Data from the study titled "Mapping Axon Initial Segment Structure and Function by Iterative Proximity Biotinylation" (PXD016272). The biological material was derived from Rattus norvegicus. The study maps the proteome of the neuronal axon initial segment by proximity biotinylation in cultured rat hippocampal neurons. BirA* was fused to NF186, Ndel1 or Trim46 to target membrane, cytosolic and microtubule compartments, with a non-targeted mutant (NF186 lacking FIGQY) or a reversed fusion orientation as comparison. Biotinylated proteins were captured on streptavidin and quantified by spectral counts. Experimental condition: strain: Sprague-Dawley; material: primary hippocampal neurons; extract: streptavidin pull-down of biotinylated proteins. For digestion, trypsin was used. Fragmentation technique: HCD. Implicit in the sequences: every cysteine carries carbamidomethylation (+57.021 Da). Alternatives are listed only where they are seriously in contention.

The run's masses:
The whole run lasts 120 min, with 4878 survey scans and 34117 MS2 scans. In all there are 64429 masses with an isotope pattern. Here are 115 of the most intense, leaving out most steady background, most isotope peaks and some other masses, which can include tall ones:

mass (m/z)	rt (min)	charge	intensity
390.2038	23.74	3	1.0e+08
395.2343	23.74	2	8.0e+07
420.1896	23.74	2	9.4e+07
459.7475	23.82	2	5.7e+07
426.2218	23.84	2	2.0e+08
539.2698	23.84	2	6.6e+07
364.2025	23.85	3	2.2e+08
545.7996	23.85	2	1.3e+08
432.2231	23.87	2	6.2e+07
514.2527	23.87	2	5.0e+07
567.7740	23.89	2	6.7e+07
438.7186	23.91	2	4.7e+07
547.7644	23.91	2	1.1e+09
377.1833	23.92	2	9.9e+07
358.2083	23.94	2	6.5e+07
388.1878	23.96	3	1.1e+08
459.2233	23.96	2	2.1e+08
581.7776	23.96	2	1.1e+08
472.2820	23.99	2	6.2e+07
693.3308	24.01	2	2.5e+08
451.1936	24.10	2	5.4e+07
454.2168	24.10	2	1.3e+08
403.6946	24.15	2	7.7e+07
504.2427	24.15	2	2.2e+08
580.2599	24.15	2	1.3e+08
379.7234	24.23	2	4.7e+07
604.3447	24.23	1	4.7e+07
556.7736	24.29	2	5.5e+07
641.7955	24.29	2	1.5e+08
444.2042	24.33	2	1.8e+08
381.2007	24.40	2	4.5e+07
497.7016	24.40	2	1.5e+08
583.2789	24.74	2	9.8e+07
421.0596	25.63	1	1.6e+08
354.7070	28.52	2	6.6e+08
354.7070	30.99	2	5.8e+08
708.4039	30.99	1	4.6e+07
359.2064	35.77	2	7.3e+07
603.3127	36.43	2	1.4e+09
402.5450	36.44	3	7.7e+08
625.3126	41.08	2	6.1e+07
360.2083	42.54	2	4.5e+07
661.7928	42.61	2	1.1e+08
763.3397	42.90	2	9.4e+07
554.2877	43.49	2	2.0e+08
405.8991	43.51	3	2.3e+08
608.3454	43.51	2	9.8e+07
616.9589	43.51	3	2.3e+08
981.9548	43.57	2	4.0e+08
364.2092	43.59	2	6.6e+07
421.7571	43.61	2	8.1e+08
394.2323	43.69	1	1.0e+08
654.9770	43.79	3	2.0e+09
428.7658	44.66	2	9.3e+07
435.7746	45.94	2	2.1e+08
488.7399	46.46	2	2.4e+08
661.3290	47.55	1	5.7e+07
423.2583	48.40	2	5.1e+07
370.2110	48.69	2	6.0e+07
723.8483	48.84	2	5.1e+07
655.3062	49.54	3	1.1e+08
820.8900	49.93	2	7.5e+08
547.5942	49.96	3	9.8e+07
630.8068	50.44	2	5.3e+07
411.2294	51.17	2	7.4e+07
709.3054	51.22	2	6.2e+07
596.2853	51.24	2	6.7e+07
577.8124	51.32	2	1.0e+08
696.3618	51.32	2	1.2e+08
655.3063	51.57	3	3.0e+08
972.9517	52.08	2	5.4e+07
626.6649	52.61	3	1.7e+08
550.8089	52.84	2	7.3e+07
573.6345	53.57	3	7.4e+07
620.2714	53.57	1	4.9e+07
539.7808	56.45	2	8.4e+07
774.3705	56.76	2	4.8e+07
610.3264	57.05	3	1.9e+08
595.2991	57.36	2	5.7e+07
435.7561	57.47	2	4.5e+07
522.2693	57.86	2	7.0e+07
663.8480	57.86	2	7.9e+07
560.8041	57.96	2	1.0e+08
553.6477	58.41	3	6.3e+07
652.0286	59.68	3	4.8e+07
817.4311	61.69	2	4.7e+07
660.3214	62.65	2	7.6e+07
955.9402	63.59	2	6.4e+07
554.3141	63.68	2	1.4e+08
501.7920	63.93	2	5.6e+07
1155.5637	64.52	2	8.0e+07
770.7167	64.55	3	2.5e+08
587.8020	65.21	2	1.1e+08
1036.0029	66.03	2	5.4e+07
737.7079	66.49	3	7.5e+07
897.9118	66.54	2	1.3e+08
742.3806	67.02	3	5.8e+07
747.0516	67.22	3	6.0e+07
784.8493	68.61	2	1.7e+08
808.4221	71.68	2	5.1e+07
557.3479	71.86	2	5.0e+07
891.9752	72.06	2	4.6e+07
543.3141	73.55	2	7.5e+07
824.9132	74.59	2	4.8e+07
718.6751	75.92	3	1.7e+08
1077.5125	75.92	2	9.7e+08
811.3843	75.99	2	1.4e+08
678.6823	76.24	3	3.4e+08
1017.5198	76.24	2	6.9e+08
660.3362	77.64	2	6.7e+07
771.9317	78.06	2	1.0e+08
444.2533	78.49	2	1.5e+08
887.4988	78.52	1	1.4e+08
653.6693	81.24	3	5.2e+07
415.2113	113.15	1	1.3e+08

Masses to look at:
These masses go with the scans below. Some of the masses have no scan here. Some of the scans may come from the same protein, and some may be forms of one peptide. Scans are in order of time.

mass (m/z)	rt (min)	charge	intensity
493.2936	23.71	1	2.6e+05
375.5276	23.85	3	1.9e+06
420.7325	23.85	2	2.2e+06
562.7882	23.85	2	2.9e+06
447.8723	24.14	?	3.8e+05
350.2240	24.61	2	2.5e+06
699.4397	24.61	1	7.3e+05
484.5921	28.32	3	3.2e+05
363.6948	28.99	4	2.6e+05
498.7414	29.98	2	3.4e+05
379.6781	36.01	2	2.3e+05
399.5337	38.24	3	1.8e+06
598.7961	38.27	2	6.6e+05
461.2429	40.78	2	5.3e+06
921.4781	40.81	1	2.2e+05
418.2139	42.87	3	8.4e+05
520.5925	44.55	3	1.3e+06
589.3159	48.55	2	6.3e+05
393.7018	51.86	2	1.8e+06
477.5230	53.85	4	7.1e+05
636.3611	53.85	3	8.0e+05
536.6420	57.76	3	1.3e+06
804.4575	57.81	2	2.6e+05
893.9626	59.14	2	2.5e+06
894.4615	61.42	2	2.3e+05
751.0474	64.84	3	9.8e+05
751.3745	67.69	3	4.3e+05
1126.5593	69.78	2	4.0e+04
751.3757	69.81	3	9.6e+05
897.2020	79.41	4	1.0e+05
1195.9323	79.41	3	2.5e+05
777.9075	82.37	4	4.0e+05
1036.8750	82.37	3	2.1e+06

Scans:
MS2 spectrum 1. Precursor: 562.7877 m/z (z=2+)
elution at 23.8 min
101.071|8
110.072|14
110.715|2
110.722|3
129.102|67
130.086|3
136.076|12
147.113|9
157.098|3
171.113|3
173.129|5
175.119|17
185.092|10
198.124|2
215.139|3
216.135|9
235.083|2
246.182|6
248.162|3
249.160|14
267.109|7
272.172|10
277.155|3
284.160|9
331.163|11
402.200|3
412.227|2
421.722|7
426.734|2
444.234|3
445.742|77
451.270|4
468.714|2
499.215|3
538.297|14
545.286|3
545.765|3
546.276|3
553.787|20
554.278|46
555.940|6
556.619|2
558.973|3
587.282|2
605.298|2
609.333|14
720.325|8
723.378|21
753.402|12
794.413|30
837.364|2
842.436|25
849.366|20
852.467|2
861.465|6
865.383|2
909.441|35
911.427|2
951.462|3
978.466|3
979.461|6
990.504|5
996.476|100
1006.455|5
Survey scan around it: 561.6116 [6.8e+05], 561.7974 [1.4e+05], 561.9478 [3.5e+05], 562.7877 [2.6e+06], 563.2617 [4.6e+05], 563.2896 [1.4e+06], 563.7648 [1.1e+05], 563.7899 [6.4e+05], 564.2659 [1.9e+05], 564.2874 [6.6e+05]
Likeliest peptide: KSDANASYLR (99%)
Source protein: Ankyrin 3 (Ank3, A0ABK0M8U1)
Peak identities:
996.476,y9
554.278,p-17^2
909.441,y8
794.413,y7
723.378,y6
553.787,p-18^2
175.119,y1
249.160,int. YL-28
538.297,y4
609.333,y5
136.076,imm. Y
331.163,b3
216.135,b2
979.461,y9-17
451.270,y3
277.155,int. YL
978.466,y9-18
499.215,b5-17
402.200,b4
198.124,b2-18
837.364,b8
587.282,b6

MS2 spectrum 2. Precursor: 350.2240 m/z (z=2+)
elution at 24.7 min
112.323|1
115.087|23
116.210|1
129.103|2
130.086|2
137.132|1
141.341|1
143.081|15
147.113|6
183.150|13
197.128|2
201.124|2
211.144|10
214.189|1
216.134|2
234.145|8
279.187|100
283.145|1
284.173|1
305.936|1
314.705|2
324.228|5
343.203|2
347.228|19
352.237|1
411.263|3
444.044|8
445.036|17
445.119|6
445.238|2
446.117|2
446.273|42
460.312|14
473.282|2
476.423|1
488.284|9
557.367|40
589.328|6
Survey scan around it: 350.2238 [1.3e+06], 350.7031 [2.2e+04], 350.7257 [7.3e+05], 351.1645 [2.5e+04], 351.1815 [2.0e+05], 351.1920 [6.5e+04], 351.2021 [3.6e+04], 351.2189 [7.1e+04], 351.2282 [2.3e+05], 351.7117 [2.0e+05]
Likeliest peptide: AAPILSK (99%)
Source protein: Ankyrin 3 (Ank3, A0ABK0M8U1)
Peak identities:
279.187,y5^2
557.367,y5
115.087,a2
347.228,y3
143.081,b2
460.312,y4
183.150,int. PI-28
211.144,int. PI
234.145,y2
147.113,y1
324.228,int. PIL
411.263,int. PILS
314.705,y6^2
129.103,y1-18
130.086,y1-17
201.124,int. LS
216.134,y2-18

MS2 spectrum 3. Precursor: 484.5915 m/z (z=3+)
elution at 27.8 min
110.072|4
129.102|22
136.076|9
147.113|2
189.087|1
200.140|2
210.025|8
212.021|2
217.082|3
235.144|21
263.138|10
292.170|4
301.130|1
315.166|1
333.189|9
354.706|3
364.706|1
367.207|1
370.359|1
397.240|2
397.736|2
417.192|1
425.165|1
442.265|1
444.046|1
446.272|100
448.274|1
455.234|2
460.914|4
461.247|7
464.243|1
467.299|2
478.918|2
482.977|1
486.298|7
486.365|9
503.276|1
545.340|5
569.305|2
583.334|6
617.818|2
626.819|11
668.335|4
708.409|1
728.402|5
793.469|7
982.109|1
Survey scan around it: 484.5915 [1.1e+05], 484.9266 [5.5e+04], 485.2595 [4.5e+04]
Likeliest peptide: AKDDQTPLHISAR (99%)
Source protein: Ankyrin 3 (Ank3, A0ABK0M8U1)
Peak identities:
446.272,y4
626.819,y11^2
333.189,y3
461.247,y12^3 iso1
793.469,y7
583.334,y5
460.914,y12^3
292.170,y5^2
110.072,imm. H
200.140,b2
478.918,p-17^3
397.240,y7^2
569.305,y10^2
617.818,y11-18^2
503.276,y9-17^2
315.166,b3

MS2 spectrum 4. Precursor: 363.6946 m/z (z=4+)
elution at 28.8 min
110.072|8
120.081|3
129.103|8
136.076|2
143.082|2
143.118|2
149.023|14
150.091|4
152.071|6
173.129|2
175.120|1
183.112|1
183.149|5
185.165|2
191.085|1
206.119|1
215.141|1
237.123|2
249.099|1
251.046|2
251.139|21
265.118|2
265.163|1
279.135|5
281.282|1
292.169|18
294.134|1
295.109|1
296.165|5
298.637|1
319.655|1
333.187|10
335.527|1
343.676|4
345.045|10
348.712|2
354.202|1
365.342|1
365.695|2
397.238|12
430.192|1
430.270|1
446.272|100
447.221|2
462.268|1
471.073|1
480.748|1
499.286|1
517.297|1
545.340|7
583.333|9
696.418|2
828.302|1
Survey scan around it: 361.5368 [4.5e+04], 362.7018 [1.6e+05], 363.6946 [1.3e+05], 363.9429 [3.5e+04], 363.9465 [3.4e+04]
Same neutral mass as scan 3, at another charge. Recurring here: that scan's y3, y4, y5, y5^2 and y7^2.
Likeliest peptide: AKDDQTPLHISAR (99%)
Source protein: Ankyrin 3 (Ank3, A0ABK0M8U1)
Peak identities:
446.272,y4
292.169,y5^2
397.238,y7^2
333.187,y3
583.333,y5
110.072,imm. H
348.712,y6^2
696.418,y6
175.120,y1
430.192,b4
183.112,b2-17
265.163,y7^3

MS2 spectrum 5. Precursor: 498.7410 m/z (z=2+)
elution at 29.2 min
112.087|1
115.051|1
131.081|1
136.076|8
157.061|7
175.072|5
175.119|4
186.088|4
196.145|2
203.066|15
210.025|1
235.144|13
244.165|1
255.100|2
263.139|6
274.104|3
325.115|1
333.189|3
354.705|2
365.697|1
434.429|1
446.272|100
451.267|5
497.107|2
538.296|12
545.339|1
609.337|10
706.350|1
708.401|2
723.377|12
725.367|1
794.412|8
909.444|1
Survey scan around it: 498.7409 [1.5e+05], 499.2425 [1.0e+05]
Compared with scan 1, the neutral mass is about 128.09 Da lighter. The peaks in common include scan 1's y1, y3, y4, y5, y6, y7 and y8. Moved by the same mass: scan 1's b3 to 203.066 (b2 here), b4 to 274.104 (b3 here).
Likeliest peptide: SDANASYLR (99%)
Source protein: Ankyrin 3 (Ank3, A0ABK0M8U1)
Peak identities:
203.066,b2
538.296,y4
723.377,y6
609.337,y5
136.076,imm. Y
794.412,y7
175.072,a2
451.267,y3
175.119,y1
274.104,b3
706.350,y6-17
112.087,imm. R-17
909.444,y8

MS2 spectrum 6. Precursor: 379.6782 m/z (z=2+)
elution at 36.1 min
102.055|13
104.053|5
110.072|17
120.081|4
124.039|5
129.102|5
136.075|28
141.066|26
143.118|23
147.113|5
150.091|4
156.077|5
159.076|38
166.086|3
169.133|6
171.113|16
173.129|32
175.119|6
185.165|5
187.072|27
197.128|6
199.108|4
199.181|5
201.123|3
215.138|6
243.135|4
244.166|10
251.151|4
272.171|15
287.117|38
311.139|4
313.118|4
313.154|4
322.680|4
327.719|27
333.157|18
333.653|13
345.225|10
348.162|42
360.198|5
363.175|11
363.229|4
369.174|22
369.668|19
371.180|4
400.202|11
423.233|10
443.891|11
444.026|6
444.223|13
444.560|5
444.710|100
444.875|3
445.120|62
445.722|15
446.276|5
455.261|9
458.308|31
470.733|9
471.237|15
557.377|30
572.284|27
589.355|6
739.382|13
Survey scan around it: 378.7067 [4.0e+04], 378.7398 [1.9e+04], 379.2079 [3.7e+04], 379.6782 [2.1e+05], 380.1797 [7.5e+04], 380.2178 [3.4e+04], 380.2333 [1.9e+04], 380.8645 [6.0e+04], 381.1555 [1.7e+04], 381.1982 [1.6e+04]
Likeliest peptide: GETALHM (95%)
Source protein: Ankyrin 3 (Ank3, A0ABK0M8U1)
Peak identities:
287.117,y2
159.076,a2
187.072,b2
572.284,y5
110.072,imm. H
471.237,y4
102.055,imm. E
400.202,y3
104.053,imm. M

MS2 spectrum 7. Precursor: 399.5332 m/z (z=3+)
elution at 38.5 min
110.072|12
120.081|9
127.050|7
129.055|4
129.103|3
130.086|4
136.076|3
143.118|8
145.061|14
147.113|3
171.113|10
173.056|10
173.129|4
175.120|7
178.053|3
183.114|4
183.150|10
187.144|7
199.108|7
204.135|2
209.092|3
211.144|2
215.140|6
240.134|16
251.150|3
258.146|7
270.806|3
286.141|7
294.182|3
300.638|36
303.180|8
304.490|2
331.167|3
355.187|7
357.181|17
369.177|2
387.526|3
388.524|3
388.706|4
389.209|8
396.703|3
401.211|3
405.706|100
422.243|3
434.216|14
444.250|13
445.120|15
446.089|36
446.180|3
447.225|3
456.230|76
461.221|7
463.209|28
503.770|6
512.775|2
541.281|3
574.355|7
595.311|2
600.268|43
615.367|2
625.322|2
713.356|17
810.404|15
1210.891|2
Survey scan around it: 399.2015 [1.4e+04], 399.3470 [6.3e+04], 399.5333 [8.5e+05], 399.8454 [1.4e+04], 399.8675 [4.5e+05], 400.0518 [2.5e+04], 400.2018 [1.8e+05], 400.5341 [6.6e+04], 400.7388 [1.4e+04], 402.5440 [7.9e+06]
Likeliest peptide: DGLTPLHCGAR (99%)
Source protein: Ankyrin 3 (Ank3, A0ABK0M8U1)
Peak identities:
405.706,y7^2
456.230,y8^2
600.268,y5
300.638,y5^2
463.209,y4
713.356,y6
357.181,y6^2
810.404,y7
145.061,a2
110.072,imm. H
183.150,int. PL-28
171.113,int. GL
173.056,b2
303.180,y3
143.118,int. GL-28
199.108,int. TP
258.146,a3
175.120,y1
286.141,b3
187.144,int. LT-28
503.770,y9-18^2
215.140,int. LT
447.225,y8-18^2
251.150,int. LH
541.281,y10^2
446.180,y4-17
369.177,b4-18
211.144,int. PL
512.775,y9^2
304.490,y8^3

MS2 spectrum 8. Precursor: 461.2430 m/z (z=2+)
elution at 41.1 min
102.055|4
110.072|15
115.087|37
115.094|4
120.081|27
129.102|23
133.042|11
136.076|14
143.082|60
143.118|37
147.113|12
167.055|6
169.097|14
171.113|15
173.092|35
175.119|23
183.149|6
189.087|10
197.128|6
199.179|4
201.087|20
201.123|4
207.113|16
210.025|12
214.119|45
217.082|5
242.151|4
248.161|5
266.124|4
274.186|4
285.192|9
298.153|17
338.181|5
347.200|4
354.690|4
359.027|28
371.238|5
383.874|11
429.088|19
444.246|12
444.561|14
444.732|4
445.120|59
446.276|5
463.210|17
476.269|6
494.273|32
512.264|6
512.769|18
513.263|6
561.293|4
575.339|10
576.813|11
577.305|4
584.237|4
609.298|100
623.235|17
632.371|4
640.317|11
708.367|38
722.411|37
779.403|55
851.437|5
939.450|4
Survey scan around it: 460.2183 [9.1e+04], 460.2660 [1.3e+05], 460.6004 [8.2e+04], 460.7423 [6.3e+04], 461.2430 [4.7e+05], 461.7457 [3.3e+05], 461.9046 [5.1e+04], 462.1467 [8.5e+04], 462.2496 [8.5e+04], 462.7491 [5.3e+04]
Likeliest peptide: AAAVDFTAR (99%)
Source protein: Ankyrin 3 (Ank3, A0ABK0M8U1)
Peak identities:
609.298,y5
143.082,b2
779.403,y7
214.119,b3
708.367,y6
115.087,a2
143.118,int. AV-28
173.092,int. TA
494.273,y4
120.081,imm. F
175.119,y1
171.113,int. AV
354.690,y6^2
347.200,y3
242.151,int. AAV

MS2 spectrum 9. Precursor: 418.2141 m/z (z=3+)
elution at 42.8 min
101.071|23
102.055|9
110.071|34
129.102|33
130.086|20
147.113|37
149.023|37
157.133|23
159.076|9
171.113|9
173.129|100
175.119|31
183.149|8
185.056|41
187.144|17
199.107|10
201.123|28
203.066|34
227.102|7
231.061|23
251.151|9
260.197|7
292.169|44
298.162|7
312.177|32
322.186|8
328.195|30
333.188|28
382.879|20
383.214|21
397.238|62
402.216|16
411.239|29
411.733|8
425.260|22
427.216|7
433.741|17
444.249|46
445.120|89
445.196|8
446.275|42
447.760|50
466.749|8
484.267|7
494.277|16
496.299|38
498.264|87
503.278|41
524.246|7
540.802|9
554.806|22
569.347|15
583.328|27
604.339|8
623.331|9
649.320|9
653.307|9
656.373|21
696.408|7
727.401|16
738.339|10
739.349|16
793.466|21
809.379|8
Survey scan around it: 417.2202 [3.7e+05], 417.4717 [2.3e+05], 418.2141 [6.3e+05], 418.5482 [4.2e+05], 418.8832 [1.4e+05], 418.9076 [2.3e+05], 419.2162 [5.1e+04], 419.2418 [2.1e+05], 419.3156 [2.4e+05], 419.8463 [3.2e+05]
Against scan 4, this peptide measures about 199.13 Da lighter. The peaks in common include scan 4's y1, y3, y4, y5, y5^2, y6 and y7^2. Moved by the same mass: scan 4's b4 to 231.061 (b2 here).
Likeliest peptide: DDQTPLHISAR (99%)
Source protein: Ankyrin 3 (Ank3, A0ABK0M8U1)
Peak identities:
397.238,y7^2
447.760,y8^2
292.169,y5^2
446.275,y4
503.278,y9-17^2
203.066,a2
110.071,imm. H
175.119,y1
333.188,y3
583.328,y5
231.061,b2
101.071,imm. Q
793.466,y7
696.408,y6

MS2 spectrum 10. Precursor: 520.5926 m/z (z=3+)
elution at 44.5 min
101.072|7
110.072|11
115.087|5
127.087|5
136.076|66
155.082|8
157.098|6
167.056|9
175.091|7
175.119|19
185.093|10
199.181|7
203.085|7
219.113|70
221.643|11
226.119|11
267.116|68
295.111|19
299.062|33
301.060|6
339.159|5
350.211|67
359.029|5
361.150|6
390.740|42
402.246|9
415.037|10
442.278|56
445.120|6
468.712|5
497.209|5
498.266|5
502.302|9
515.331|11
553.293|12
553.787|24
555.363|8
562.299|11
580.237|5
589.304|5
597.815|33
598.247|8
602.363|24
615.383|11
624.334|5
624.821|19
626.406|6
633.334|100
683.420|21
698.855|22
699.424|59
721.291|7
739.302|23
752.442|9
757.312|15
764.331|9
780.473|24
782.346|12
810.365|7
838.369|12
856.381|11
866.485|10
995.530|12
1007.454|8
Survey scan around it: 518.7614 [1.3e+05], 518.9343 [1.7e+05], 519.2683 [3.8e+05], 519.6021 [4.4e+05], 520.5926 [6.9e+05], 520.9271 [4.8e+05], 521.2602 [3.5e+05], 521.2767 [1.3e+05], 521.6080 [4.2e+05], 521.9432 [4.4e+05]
Likeliest peptide: YMAAQENHLEVVR (99%)
Source protein: Ankyrin 3 (Ank3, A0ABK0M8U1)
Peak identities:
633.334,y11^2
267.116,a2
136.076,imm. Y
597.815,y10^2
553.787,y9-17^2
698.855,y12^2
295.111,b2
175.119,y1
624.821,y11-17^2
553.293,y9-18^2
995.530,y8
110.072,imm. H
562.299,y9^2
615.383,y5
866.485,y7
502.302,y4
752.442,y6
203.085,int. MA
175.091,int. MA-28
101.072,imm. Q
624.334,y11-18^2
589.304,y10-17^2
498.266,y8^2

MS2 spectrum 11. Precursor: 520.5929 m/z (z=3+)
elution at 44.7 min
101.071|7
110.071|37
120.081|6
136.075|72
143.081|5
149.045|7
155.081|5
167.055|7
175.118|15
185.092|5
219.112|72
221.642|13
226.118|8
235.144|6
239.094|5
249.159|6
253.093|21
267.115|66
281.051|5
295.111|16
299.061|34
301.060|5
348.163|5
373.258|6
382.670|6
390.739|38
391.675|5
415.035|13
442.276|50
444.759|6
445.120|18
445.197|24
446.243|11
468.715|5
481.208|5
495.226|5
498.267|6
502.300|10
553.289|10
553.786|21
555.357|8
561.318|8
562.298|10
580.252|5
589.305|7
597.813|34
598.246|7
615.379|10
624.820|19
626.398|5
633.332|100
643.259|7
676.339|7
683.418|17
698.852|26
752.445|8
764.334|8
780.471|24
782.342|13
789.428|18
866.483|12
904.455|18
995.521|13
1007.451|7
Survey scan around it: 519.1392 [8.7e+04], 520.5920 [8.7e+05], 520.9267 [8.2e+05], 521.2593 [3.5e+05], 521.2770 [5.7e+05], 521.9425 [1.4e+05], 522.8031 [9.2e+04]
Same precursor as scan 10 and at about the same time. The peaks in common include that scan's y6, y7, y8, y8^2, y9^2, y10^2, y11^2 and y12^2.
Likeliest peptide: YMAAQENHLEVVR (99%)
Source protein: Ankyrin 3 (Ank3, A0ABK0M8U1)
Peak identities:
633.332,y11^2
136.075,imm. Y
267.115,a2
110.071,imm. H
597.813,y10^2
698.852,y12^2
553.786,y9-17^2
624.820,y11-17^2
295.111,b2
175.118,y1
995.521,y8
866.483,y7
615.379,y5
553.289,y9-18^2
502.300,y4
562.298,y9^2
752.445,y6
101.071,imm. Q
589.305,y10-17^2
373.258,y3
498.267,y8^2
143.081,int. AA

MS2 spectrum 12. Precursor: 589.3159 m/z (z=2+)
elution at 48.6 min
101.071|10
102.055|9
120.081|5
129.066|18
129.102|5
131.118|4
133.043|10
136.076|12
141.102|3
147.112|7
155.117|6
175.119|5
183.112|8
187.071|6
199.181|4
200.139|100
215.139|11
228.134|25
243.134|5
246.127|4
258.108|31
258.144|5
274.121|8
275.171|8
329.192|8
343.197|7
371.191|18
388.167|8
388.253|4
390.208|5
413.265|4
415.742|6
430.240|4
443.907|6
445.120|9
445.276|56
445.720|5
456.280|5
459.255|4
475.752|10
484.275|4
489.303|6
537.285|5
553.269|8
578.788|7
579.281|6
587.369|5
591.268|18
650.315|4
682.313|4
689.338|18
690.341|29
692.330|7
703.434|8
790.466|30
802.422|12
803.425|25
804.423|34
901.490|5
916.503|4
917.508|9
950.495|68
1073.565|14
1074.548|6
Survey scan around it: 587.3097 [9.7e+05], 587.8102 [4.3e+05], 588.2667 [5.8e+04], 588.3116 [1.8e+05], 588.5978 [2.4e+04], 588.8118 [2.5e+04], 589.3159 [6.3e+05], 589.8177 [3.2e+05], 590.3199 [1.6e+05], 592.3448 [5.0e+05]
Likeliest peptide: NICSLTTIQK (99%)
Source protein: WD repeat domain phosphoinositide-interacting protein 2 (Wipi2, Q6AY57)
Peak identities:
200.139,a2
950.495,y8
790.466,y7
228.134,b2
101.071,imm. Q
133.043,imm. C(cam)
475.752,y8^2
703.434,y6
388.167,b3
275.171,y2
343.197,int. TIQ
147.112,y1
489.303,y4
129.102,y1-18
258.144,y2-17
388.253,y3

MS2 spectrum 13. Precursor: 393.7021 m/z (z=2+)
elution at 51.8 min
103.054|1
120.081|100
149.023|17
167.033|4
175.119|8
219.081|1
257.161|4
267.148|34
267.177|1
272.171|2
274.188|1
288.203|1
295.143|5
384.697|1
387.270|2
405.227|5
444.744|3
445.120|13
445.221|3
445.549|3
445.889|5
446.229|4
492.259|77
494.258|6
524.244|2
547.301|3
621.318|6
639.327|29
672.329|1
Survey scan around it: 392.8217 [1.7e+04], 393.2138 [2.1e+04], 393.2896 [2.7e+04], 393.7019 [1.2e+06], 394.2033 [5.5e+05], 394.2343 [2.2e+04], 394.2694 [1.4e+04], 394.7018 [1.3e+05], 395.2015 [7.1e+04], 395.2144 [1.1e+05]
Likeliest peptide: FFSLSSV (40%); or something unlisted (60%)
Source protein: WD repeat domain phosphoinositide-interacting protein 2 (Wipi2, Q6AY57), if the peptide is right
Peak identities:
120.081,imm. F
492.259,y5
267.148,a2
639.327,y6
621.318,y6-18
295.143,b2
405.227,y4
384.697,p-18^2

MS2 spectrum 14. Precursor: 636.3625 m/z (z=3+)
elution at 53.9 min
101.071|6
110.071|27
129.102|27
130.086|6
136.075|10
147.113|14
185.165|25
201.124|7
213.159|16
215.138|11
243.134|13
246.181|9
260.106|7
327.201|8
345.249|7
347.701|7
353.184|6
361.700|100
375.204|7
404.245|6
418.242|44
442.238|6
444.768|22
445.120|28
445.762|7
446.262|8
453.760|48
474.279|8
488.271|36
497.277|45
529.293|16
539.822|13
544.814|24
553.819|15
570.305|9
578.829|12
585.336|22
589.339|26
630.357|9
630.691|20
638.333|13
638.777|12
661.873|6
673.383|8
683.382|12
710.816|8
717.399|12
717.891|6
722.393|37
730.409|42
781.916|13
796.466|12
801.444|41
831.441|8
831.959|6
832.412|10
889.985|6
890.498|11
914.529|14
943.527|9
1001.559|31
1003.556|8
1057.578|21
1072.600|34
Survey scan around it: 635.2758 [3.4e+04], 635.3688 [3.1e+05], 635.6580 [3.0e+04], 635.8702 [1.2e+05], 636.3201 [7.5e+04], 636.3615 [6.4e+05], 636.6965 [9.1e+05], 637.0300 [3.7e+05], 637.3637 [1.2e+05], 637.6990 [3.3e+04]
Likeliest peptide: KGNTALHIASLAGQAEVVK (99%)
Source protein: Ankyrin 3 (Ank3, A0ABK0M8U1)
Peak identities:
361.700,b7^2
453.760,b9^2
497.277,b10^2
418.242,b8^2
730.409,y7
801.444,y8
722.393,b7
488.271,b10-18^2
1072.600,y11
1001.559,y10
129.102,y1-18
110.071,imm. H
589.339,b12^2
544.814,b11-18^2
585.336,b6
630.691,p-17^3
553.819,b11^2
147.113,y1
914.529,y9
781.916,b16^2
717.399,b15^2
246.181,y2
630.357,p-18^3
673.383,y6
345.249,y3
201.124,int. SL
353.184,b7-17^2
101.071,imm. Q
661.873,y13^2
889.985,y18^2
130.086,y1-17
Another precursor seems to contribute: IVNFLLQHSAK (2+), giving b2 213.159, b3 327.201, y4 442.238, y6 683.382, y7 796.466, y9 1057.578

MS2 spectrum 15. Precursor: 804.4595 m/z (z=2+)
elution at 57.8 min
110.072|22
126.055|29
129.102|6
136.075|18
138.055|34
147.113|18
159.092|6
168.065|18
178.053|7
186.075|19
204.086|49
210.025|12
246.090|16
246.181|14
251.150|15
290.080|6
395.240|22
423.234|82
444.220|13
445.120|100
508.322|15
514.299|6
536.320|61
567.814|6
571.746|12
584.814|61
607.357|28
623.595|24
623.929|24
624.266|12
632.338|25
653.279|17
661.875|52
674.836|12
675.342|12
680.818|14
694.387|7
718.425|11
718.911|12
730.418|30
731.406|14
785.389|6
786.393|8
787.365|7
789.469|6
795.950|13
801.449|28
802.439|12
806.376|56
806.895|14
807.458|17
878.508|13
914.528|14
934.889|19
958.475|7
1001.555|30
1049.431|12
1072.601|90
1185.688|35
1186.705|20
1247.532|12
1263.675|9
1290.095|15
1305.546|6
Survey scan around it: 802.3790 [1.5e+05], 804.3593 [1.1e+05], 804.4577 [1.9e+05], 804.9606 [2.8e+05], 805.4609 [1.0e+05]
Relative to scan 14, the neutral mass is about 299.16 Da lighter. Recurring here: scan 14's y1, y2, y7, y8, y9, y10, y11 and y13^2. Moved by the same mass, divided by the ion's charge: that scan's b7 to 423.234 (b4 here), b15^2 to 567.814 (b12^2 here), b16^2 to 632.338 (b13^2 here).
Likeliest peptide: TALHIASLAGQAEVVK (99%)
Source protein: Ankyrin 3 (Ank3, A0ABK0M8U1)
Peak identities:
1072.601,y11
423.234,b4
536.320,b5
661.875,y13^2
1185.688,y12
1001.555,y10
730.418,y7
801.449,y8
607.357,b6
632.338,b13^2
395.240,a4
110.072,imm. H
147.113,y1
508.322,a5
251.150,int. LH
731.406,b15^2
246.181,y2
914.528,y9
795.950,p-17^2
878.508,b9
718.425,y14^2
1263.675,b13
694.387,b7
567.814,b12^2
129.102,y1-18
789.469,b8-18

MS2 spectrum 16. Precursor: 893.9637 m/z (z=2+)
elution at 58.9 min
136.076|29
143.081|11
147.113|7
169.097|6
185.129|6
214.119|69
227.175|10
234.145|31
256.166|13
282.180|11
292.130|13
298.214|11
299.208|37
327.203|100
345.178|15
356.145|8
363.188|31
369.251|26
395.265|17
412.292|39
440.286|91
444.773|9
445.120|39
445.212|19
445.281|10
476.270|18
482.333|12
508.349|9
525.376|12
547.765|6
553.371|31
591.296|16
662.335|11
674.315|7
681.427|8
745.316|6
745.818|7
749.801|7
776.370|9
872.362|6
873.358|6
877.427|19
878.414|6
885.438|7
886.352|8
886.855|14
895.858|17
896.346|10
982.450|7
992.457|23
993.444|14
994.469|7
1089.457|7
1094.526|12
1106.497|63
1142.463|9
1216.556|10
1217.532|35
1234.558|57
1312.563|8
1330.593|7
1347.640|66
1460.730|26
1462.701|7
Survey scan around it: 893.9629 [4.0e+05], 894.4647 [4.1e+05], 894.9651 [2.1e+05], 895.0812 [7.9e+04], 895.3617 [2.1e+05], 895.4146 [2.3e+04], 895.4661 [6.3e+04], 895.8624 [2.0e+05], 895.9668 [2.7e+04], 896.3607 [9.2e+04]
Likeliest peptide: AAALLLQNDTNADIESK (99%)
Source protein: Ankyrin 3 (Ank3, A0ABK0M8U1)
Peak identities:
327.203,b4
440.286,b5
214.119,b3
1347.640,y12
1106.497,y10
1234.558,y11
412.292,a5
299.208,a4
1217.532,y11-17
553.371,b6
363.188,y3
234.145,y2
369.251,int. AALL
1460.730,y13
992.457,y9
877.427,y8
476.270,y4
591.296,y5
345.178,y3-18
256.166,int. AAL
525.376,a6
662.335,y6
298.214,int. ALL
143.081,b2
227.175,int. LL
776.370,y7
681.427,b7
147.113,y1
185.129,int. AL

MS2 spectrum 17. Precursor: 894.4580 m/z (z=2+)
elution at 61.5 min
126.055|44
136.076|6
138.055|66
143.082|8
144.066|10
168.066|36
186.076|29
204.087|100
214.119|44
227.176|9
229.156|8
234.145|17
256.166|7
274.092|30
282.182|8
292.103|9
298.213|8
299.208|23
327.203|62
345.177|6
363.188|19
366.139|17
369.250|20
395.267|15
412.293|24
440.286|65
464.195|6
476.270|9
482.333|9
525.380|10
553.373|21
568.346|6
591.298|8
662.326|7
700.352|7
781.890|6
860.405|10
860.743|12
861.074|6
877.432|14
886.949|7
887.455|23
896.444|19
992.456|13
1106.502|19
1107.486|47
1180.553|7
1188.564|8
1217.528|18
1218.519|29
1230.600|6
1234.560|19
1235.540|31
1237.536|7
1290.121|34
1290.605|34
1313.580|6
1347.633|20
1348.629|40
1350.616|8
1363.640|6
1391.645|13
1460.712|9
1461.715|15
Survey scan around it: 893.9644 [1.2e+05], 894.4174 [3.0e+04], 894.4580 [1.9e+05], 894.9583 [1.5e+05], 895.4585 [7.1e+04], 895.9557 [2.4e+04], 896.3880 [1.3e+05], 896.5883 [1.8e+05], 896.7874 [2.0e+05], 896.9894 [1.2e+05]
Compared with scan 16, this peptide measures about 0.99 Da heavier. Shared peaks include that scan's b6, y2, y3, y4, y5, y6, y8 and y9. Moved by the same mass: that scan's y10 to 1107.486, y11 to 1235.540, y12 to 1348.629, y13 to 1461.715.
Likeliest peptide: AAALLLQN(+0.98)DTNADIESK (95%)
Source protein: Ankyrin 3 (Ank3, A0ABK0M8U1)
Peak identities:
440.286,b5
327.203,b4
1107.486,y10
214.119,b3
1348.629,y12
1235.540,y11
1218.519,y11-17
412.293,a5
299.208,a4
553.373,b6
369.250,int. AALL
363.188,y3
1217.528,y11-18
234.145,y2
1461.715,y13
877.432,y8
992.456,y9
525.380,a6
860.405,y8-17
476.270,y4
143.082,b2
591.298,y5
298.213,int. ALL
662.326,y6
256.166,int. AAL
345.177,y3-18

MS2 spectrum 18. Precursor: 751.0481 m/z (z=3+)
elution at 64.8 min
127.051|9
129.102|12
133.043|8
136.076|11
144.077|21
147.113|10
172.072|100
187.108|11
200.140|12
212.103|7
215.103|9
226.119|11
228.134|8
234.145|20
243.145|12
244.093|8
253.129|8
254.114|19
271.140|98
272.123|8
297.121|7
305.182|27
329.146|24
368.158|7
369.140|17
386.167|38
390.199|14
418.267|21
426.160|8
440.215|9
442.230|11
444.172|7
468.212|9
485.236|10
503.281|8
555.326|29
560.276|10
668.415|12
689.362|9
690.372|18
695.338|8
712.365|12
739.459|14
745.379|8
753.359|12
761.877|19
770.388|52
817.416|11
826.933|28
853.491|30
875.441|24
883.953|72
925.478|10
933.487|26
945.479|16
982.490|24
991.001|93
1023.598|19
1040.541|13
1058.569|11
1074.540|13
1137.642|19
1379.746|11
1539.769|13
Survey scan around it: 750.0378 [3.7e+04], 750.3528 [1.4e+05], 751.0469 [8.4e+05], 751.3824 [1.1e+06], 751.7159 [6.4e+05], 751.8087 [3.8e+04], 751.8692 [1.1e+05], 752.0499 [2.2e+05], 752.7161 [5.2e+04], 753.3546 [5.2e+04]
Likeliest peptide: NGVDVNICNQNGLNALHLASK (99%)
Source protein: Ankyrin 3 (Ank3, A0ABK0M8U1)
Peak identities:
172.072,b2
271.140,b3
991.001,y18^2
883.953,y16^2
770.388,y14^2
386.167,b4
853.491,y8
555.326,y5
826.933,y15^2
305.182,y3
933.487,y17^2
329.146,int. DVN
982.490,y18-17^2
875.441,y16-17^2
144.077,a2
418.267,y4
234.145,y2
1023.598,y10
761.877,y14-17^2
254.114,b3-17
1137.642,y11
690.372,y13^2
369.140,b4-17
1539.769,y14
1040.541,y19^2
129.102,y1-18
243.145,a3
712.365,b7
668.415,y6
200.140,int. NI-28
187.108,int. VD-28
442.230,int. DVNI
1379.746,y13
147.113,y1
485.236,b5
468.212,b5-17
215.103,int. VD
228.134,int. NI
745.379,p-17^3
272.123,int. GVD
695.338,b7-17
133.043,imm. C(cam)
253.129,b3-18
368.158,b4-18
Another precursor seems to contribute: EANELQQWINEK (2+), giving y3 390.199, b4 444.172, y4 503.281, y5 689.362, y6 817.416, y7 945.479, y8 1058.569

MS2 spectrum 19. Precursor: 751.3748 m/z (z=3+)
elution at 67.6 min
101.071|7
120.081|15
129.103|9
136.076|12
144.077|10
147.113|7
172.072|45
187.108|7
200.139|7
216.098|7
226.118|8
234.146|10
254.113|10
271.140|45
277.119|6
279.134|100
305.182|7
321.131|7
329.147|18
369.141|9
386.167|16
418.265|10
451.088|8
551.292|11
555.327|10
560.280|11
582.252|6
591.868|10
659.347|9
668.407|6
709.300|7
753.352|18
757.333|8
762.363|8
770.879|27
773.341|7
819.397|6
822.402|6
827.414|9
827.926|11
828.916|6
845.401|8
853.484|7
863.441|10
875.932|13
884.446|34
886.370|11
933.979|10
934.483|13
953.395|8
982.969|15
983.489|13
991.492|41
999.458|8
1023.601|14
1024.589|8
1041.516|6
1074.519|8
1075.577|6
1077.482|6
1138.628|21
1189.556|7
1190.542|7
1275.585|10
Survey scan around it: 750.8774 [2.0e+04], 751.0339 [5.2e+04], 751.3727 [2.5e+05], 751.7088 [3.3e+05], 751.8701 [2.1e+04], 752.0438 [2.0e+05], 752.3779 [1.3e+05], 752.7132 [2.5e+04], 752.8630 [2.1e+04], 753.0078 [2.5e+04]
Compared with scan 18, this peptide measures about 0.98 Da heavier. Recurring here: scan 18's y1, y2, y3, y4, y5, y6, y8 and y10. Moved by the same mass, divided by the ion's charge: scan 18's y11 to 1138.628, y14^2 to 770.879, y15^2 to 827.414, y16^2 to 884.446, y17^2 to 933.979.
Likeliest peptide: NGVDVNICNQN(+0.98)GLNALHLASK (98%)
Source protein: Ankyrin 3 (Ank3, A0ABK0M8U1)
Peak identities:
172.072,b2
271.140,b3
991.492,y18^2
884.446,y16^2
770.879,y14^2
1138.628,y11
329.147,int. DVN
386.167,b4
982.969,y18-17^2
1023.601,y10
934.483,y17^2 iso1
875.932,y16-17^2
418.265,y4
555.327,y5
234.146,y2
933.979,y17^2
254.113,b3-17
144.077,a2
369.141,b4-17
129.103,y1-18
827.414,y15^2
762.363,y14-17^2
101.071,imm. Q
305.182,y3
853.484,y8
147.113,y1
582.252,b6-17
668.407,y6

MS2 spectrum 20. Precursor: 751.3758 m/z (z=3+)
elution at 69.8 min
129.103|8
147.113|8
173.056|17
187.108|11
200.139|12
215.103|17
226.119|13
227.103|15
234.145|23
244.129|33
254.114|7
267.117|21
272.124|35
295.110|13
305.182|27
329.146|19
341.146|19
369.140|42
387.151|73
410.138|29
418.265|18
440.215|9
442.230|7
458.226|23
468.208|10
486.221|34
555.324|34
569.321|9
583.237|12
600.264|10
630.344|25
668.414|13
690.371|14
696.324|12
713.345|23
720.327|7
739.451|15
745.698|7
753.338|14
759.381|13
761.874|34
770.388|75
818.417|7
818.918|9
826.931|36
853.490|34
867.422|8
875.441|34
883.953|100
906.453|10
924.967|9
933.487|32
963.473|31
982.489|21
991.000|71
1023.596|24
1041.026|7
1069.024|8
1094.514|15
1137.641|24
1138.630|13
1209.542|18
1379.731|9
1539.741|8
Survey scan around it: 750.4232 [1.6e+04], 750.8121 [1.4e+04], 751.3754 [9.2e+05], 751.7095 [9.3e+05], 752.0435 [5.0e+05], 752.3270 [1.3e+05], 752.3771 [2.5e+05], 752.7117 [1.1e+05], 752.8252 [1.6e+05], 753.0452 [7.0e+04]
The same precursor as scan 19, but 2 min later. A modification may sit on another residue here, which would move the fragments between the two sites. Shared peaks include scan 19's y1, y2, y3, y4, y5, y6, y8 and y10.
Likeliest peptide: N(+0.98)GVDVNICNQNGLNALHLASK (98%)
Source protein: Ankyrin 3 (Ank3, A0ABK0M8U1)
Peak identities:
883.953,y16^2
770.388,y14^2
387.151,b4
991.000,y18^2
369.140,b4-18
826.931,y15^2
272.124,b3
853.490,y8
486.221,b5
555.324,y5
761.874,y14-17^2
875.441,y16-17^2
244.129,a3
933.487,y17^2
305.182,y3
1023.596,y10
1137.641,y11
458.226,a5
234.145,y2
713.345,b7
982.489,y18-17^2
329.146,int. DVN
418.265,y4
173.056,b2
215.103,int. VD
739.451,y7
690.371,y13^2
668.414,y6
583.237,b6-17
696.324,b7-17
187.108,int. VD-28
468.208,b5-18
600.264,b6
818.918,y15-17^2 iso1
1379.731,y13
924.967,y17-17^2
569.321,y11^2
129.103,y1-18
147.113,y1
254.114,b3-18
745.698,p-17^3
442.230,int. DVNI
818.417,y15-17^2

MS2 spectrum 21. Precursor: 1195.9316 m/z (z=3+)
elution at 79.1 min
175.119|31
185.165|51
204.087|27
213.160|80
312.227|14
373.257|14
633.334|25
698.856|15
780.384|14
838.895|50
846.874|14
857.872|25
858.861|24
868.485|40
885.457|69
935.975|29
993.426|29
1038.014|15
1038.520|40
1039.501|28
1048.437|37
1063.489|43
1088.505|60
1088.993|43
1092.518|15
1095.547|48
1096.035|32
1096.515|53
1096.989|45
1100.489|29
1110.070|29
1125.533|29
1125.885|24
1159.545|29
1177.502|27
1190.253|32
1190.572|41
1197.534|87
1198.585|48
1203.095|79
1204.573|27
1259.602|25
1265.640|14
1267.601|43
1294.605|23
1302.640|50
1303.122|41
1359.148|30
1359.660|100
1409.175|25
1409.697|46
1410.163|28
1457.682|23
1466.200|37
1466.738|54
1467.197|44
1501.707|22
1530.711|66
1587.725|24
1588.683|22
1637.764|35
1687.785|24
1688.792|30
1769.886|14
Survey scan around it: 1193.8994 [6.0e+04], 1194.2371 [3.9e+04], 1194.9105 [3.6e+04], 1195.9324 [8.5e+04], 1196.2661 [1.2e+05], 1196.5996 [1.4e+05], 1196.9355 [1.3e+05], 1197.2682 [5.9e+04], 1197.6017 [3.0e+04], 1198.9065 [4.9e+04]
Against scan 11, this peptide measures about 2026.02 Da heavier. Shared peaks include that scan's y1, y3, y11^2 and y12^2.
Likeliest peptide: VLVTNGANVNAQSQN(+0.98)GFTPLYMAAQENHLEVVR (95%)
Source protein: Ankyrin 3 (Ank3, A0ABK0M8U1)
Peak identities:
1359.660,y24^2
213.160,b2
1203.095,y21^2
885.457,y15^2
185.165,a2
1302.640,y23^2
1095.547,y19^2
868.485,b9
1466.200,y26^2
1637.764,y30^2
1190.253,p-17^3
175.119,y1
1159.545,y20^2
935.975,y16^2
633.334,y11^2
1409.175,y25^2
1457.682,y26-17^2
1501.707,y27^2
1038.014,y18^2
698.856,y12^2
1769.886,y15
780.384,y13^2
1265.640,y11
373.257,y3
312.227,b3

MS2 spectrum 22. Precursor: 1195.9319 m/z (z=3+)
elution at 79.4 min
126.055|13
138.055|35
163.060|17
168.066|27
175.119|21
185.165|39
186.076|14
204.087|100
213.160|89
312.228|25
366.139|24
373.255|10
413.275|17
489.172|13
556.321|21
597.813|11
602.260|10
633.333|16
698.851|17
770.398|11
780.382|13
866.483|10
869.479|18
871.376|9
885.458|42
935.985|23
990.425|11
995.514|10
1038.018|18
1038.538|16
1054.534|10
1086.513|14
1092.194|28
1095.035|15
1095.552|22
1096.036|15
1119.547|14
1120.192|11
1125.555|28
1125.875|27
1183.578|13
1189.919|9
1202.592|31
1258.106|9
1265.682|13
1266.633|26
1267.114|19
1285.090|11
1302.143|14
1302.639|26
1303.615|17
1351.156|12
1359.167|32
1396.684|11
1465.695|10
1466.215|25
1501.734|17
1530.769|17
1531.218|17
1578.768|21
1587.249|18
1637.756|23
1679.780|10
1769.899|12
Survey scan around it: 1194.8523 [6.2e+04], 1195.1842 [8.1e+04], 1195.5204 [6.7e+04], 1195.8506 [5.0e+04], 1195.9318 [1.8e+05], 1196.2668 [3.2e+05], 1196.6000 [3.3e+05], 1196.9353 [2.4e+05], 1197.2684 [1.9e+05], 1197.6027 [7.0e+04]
Same precursor as scan 21 and at about the same time. A modification may sit on another residue here, which would move the fragments between the two sites. Shared peaks include that scan's y11^2, y12^2, y13^2, y15, y15^2, y16^2, y18^2 and y30^2.
Likeliest peptide: VLVTN(+0.98)GANVNAQSQNGFTPLYMAAQENHLEVVR (70%); or VLVTNGAN(+0.98)VNAQSQNGFTPLYMAAQENHLEVVR (25%)
Source protein: Ankyrin 3 (Ank3, A0ABK0M8U1)
Peak identities (first sequence):
213.160,b2
885.458,y15^2
185.165,a2
1359.167,y24^2
1202.592,y21^2
1092.194,y30^3
1302.639,y23^2 iso1
1266.633,y22^2
312.228,b3
1637.756,y30^2
935.985,y16^2
175.119,y1
1578.768,y29-17^2
1038.018,y18^2
1587.249,y29^2
869.479,b9
413.275,b4
698.851,y12^2
633.333,y11^2
1095.035,y19^2
1302.143,y23^2
1086.513,y19-17^2
1265.682,y11
780.382,y13^2
1769.899,y15
1396.684,y12
770.398,b8
597.813,y10^2
373.255,y3
1054.534,b11
866.483,y7
1465.695,y26^2
995.514,y8
1189.919,p-18^3
1258.106,y22-17^2

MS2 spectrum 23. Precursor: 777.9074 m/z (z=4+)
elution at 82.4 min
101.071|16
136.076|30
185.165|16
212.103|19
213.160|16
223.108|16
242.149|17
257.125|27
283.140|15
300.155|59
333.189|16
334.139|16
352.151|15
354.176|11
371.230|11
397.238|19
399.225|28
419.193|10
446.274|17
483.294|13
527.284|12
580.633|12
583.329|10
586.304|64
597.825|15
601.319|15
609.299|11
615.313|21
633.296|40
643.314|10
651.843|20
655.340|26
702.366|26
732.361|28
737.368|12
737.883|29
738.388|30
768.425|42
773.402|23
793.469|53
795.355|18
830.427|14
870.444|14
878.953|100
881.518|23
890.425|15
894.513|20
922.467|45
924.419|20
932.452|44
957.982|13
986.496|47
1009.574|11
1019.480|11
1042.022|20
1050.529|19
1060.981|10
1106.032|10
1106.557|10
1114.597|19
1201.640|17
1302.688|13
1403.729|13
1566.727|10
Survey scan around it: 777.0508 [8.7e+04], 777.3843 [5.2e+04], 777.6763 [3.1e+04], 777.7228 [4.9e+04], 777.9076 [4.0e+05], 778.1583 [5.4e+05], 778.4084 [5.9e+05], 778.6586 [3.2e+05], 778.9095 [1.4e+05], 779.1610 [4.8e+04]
Likeliest peptide: ADIVQQLLQQGASPNAATTSGYTPLHLSAR (99%)
Source protein: Ankyrin 3 (Ank3, A0ABK0M8U1)
Peak identities:
878.953,y17^2
586.304,y17^3
300.155,b3
793.469,y7
986.496,y20^2
922.467,y18^2
768.425,b7
738.388,y14^2 iso1
136.076,imm. Y
737.883,y14^2
399.225,b4
257.125,int. QQ
702.366,y13^2
655.340,b6
881.518,b8
773.402,y15^2
615.313,y18^3
1042.022,y21-17^2
651.843,y12^2
894.513,y8
1050.529,y21^2
1114.597,y10
212.103,int. PN
397.238,y7^2
242.149,int. QL
1201.640,y11
446.274,y4
101.071,imm. Q
213.160,int. IV
185.165,int. IV-28
333.189,y3
601.319,y11^2
283.140,int. PNA
830.427,y16^2
870.444,y17-17^2
1403.729,y13
483.294,int. QQLL
957.982,y19^2
1302.688,y12
527.284,b5
354.176,int. PNAA
371.230,a4
1009.574,b9
1106.032,y22-17^2
583.329,y5
419.193,int. GYTP

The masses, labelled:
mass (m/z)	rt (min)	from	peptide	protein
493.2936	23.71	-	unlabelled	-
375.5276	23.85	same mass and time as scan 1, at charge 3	KSDANASYLR	Ank3
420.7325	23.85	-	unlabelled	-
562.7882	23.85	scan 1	KSDANASYLR	Ank3
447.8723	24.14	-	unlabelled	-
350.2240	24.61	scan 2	AAPILSK	Ank3
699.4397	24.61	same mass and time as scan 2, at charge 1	AAPILSK	Ank3
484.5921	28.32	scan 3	AKDDQTPLHISAR	Ank3
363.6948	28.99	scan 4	AKDDQTPLHISAR	Ank3
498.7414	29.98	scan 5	SDANASYLR	Ank3
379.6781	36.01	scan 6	GETALHM	Ank3
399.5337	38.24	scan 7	DGLTPLHCGAR	Ank3
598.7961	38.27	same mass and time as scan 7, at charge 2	DGLTPLHCGAR	Ank3
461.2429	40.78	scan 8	AAAVDFTAR	Ank3
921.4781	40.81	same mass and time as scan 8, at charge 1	AAAVDFTAR	Ank3
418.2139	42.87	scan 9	DDQTPLHISAR	Ank3
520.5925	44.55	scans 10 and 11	YMAAQENHLEVVR	Ank3
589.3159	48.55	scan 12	NICSLTTIQK	Wipi2
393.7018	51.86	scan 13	FFSLSSV (only a guess)	Wipi2, if the peptide is right
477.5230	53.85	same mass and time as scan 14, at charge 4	KGNTALHIASLAGQAEVVK	Ank3
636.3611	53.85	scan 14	KGNTALHIASLAGQAEVVK	Ank3
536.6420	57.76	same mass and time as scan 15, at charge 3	TALHIASLAGQAEVVK	Ank3
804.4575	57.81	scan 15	TALHIASLAGQAEVVK	Ank3
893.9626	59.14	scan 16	AAALLLQNDTNADIESK	Ank3
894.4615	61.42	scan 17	AAALLLQN(+0.98)DTNADIESK	Ank3
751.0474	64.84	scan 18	NGVDVNICNQNGLNALHLASK	Ank3
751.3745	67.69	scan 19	NGVDVNICNQN(+0.98)GLNALHLASK	Ank3
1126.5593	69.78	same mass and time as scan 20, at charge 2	N(+0.98)GVDVNICNQNGLNALHLASK	Ank3
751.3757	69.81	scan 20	N(+0.98)GVDVNICNQNGLNALHLASK	Ank3
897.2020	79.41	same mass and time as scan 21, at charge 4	VLVTNGANVNAQSQN(+0.98)GFTPLYMAAQENHLEVVR	Ank3
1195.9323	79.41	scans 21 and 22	VLVTNGANVNAQSQN(+0.98)GFTPLYMAAQENHLEVVR	Ank3
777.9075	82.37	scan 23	ADIVQQLLQQGASPNAATTSGYTPLHLSAR	Ank3
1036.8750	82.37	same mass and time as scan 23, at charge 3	ADIVQQLLQQGASPNAATTSGYTPLHLSAR	Ank3

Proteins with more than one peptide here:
- Scans 1, 2, 3, 4, 5, 6, 7, 8, 9, 10, 11, 14, 15, 16, 17, 18, 19, 20, 21, 22 and 23: 15 peptides of Ankyrin 3 (Ank3, A0ABK0M8U1). These scans cover residues 21-30, 46-66, 89-140, 200-216, 241-249, 283-293, 307-313, 449-455, 479-491 and 495-524 of its 4292 residues.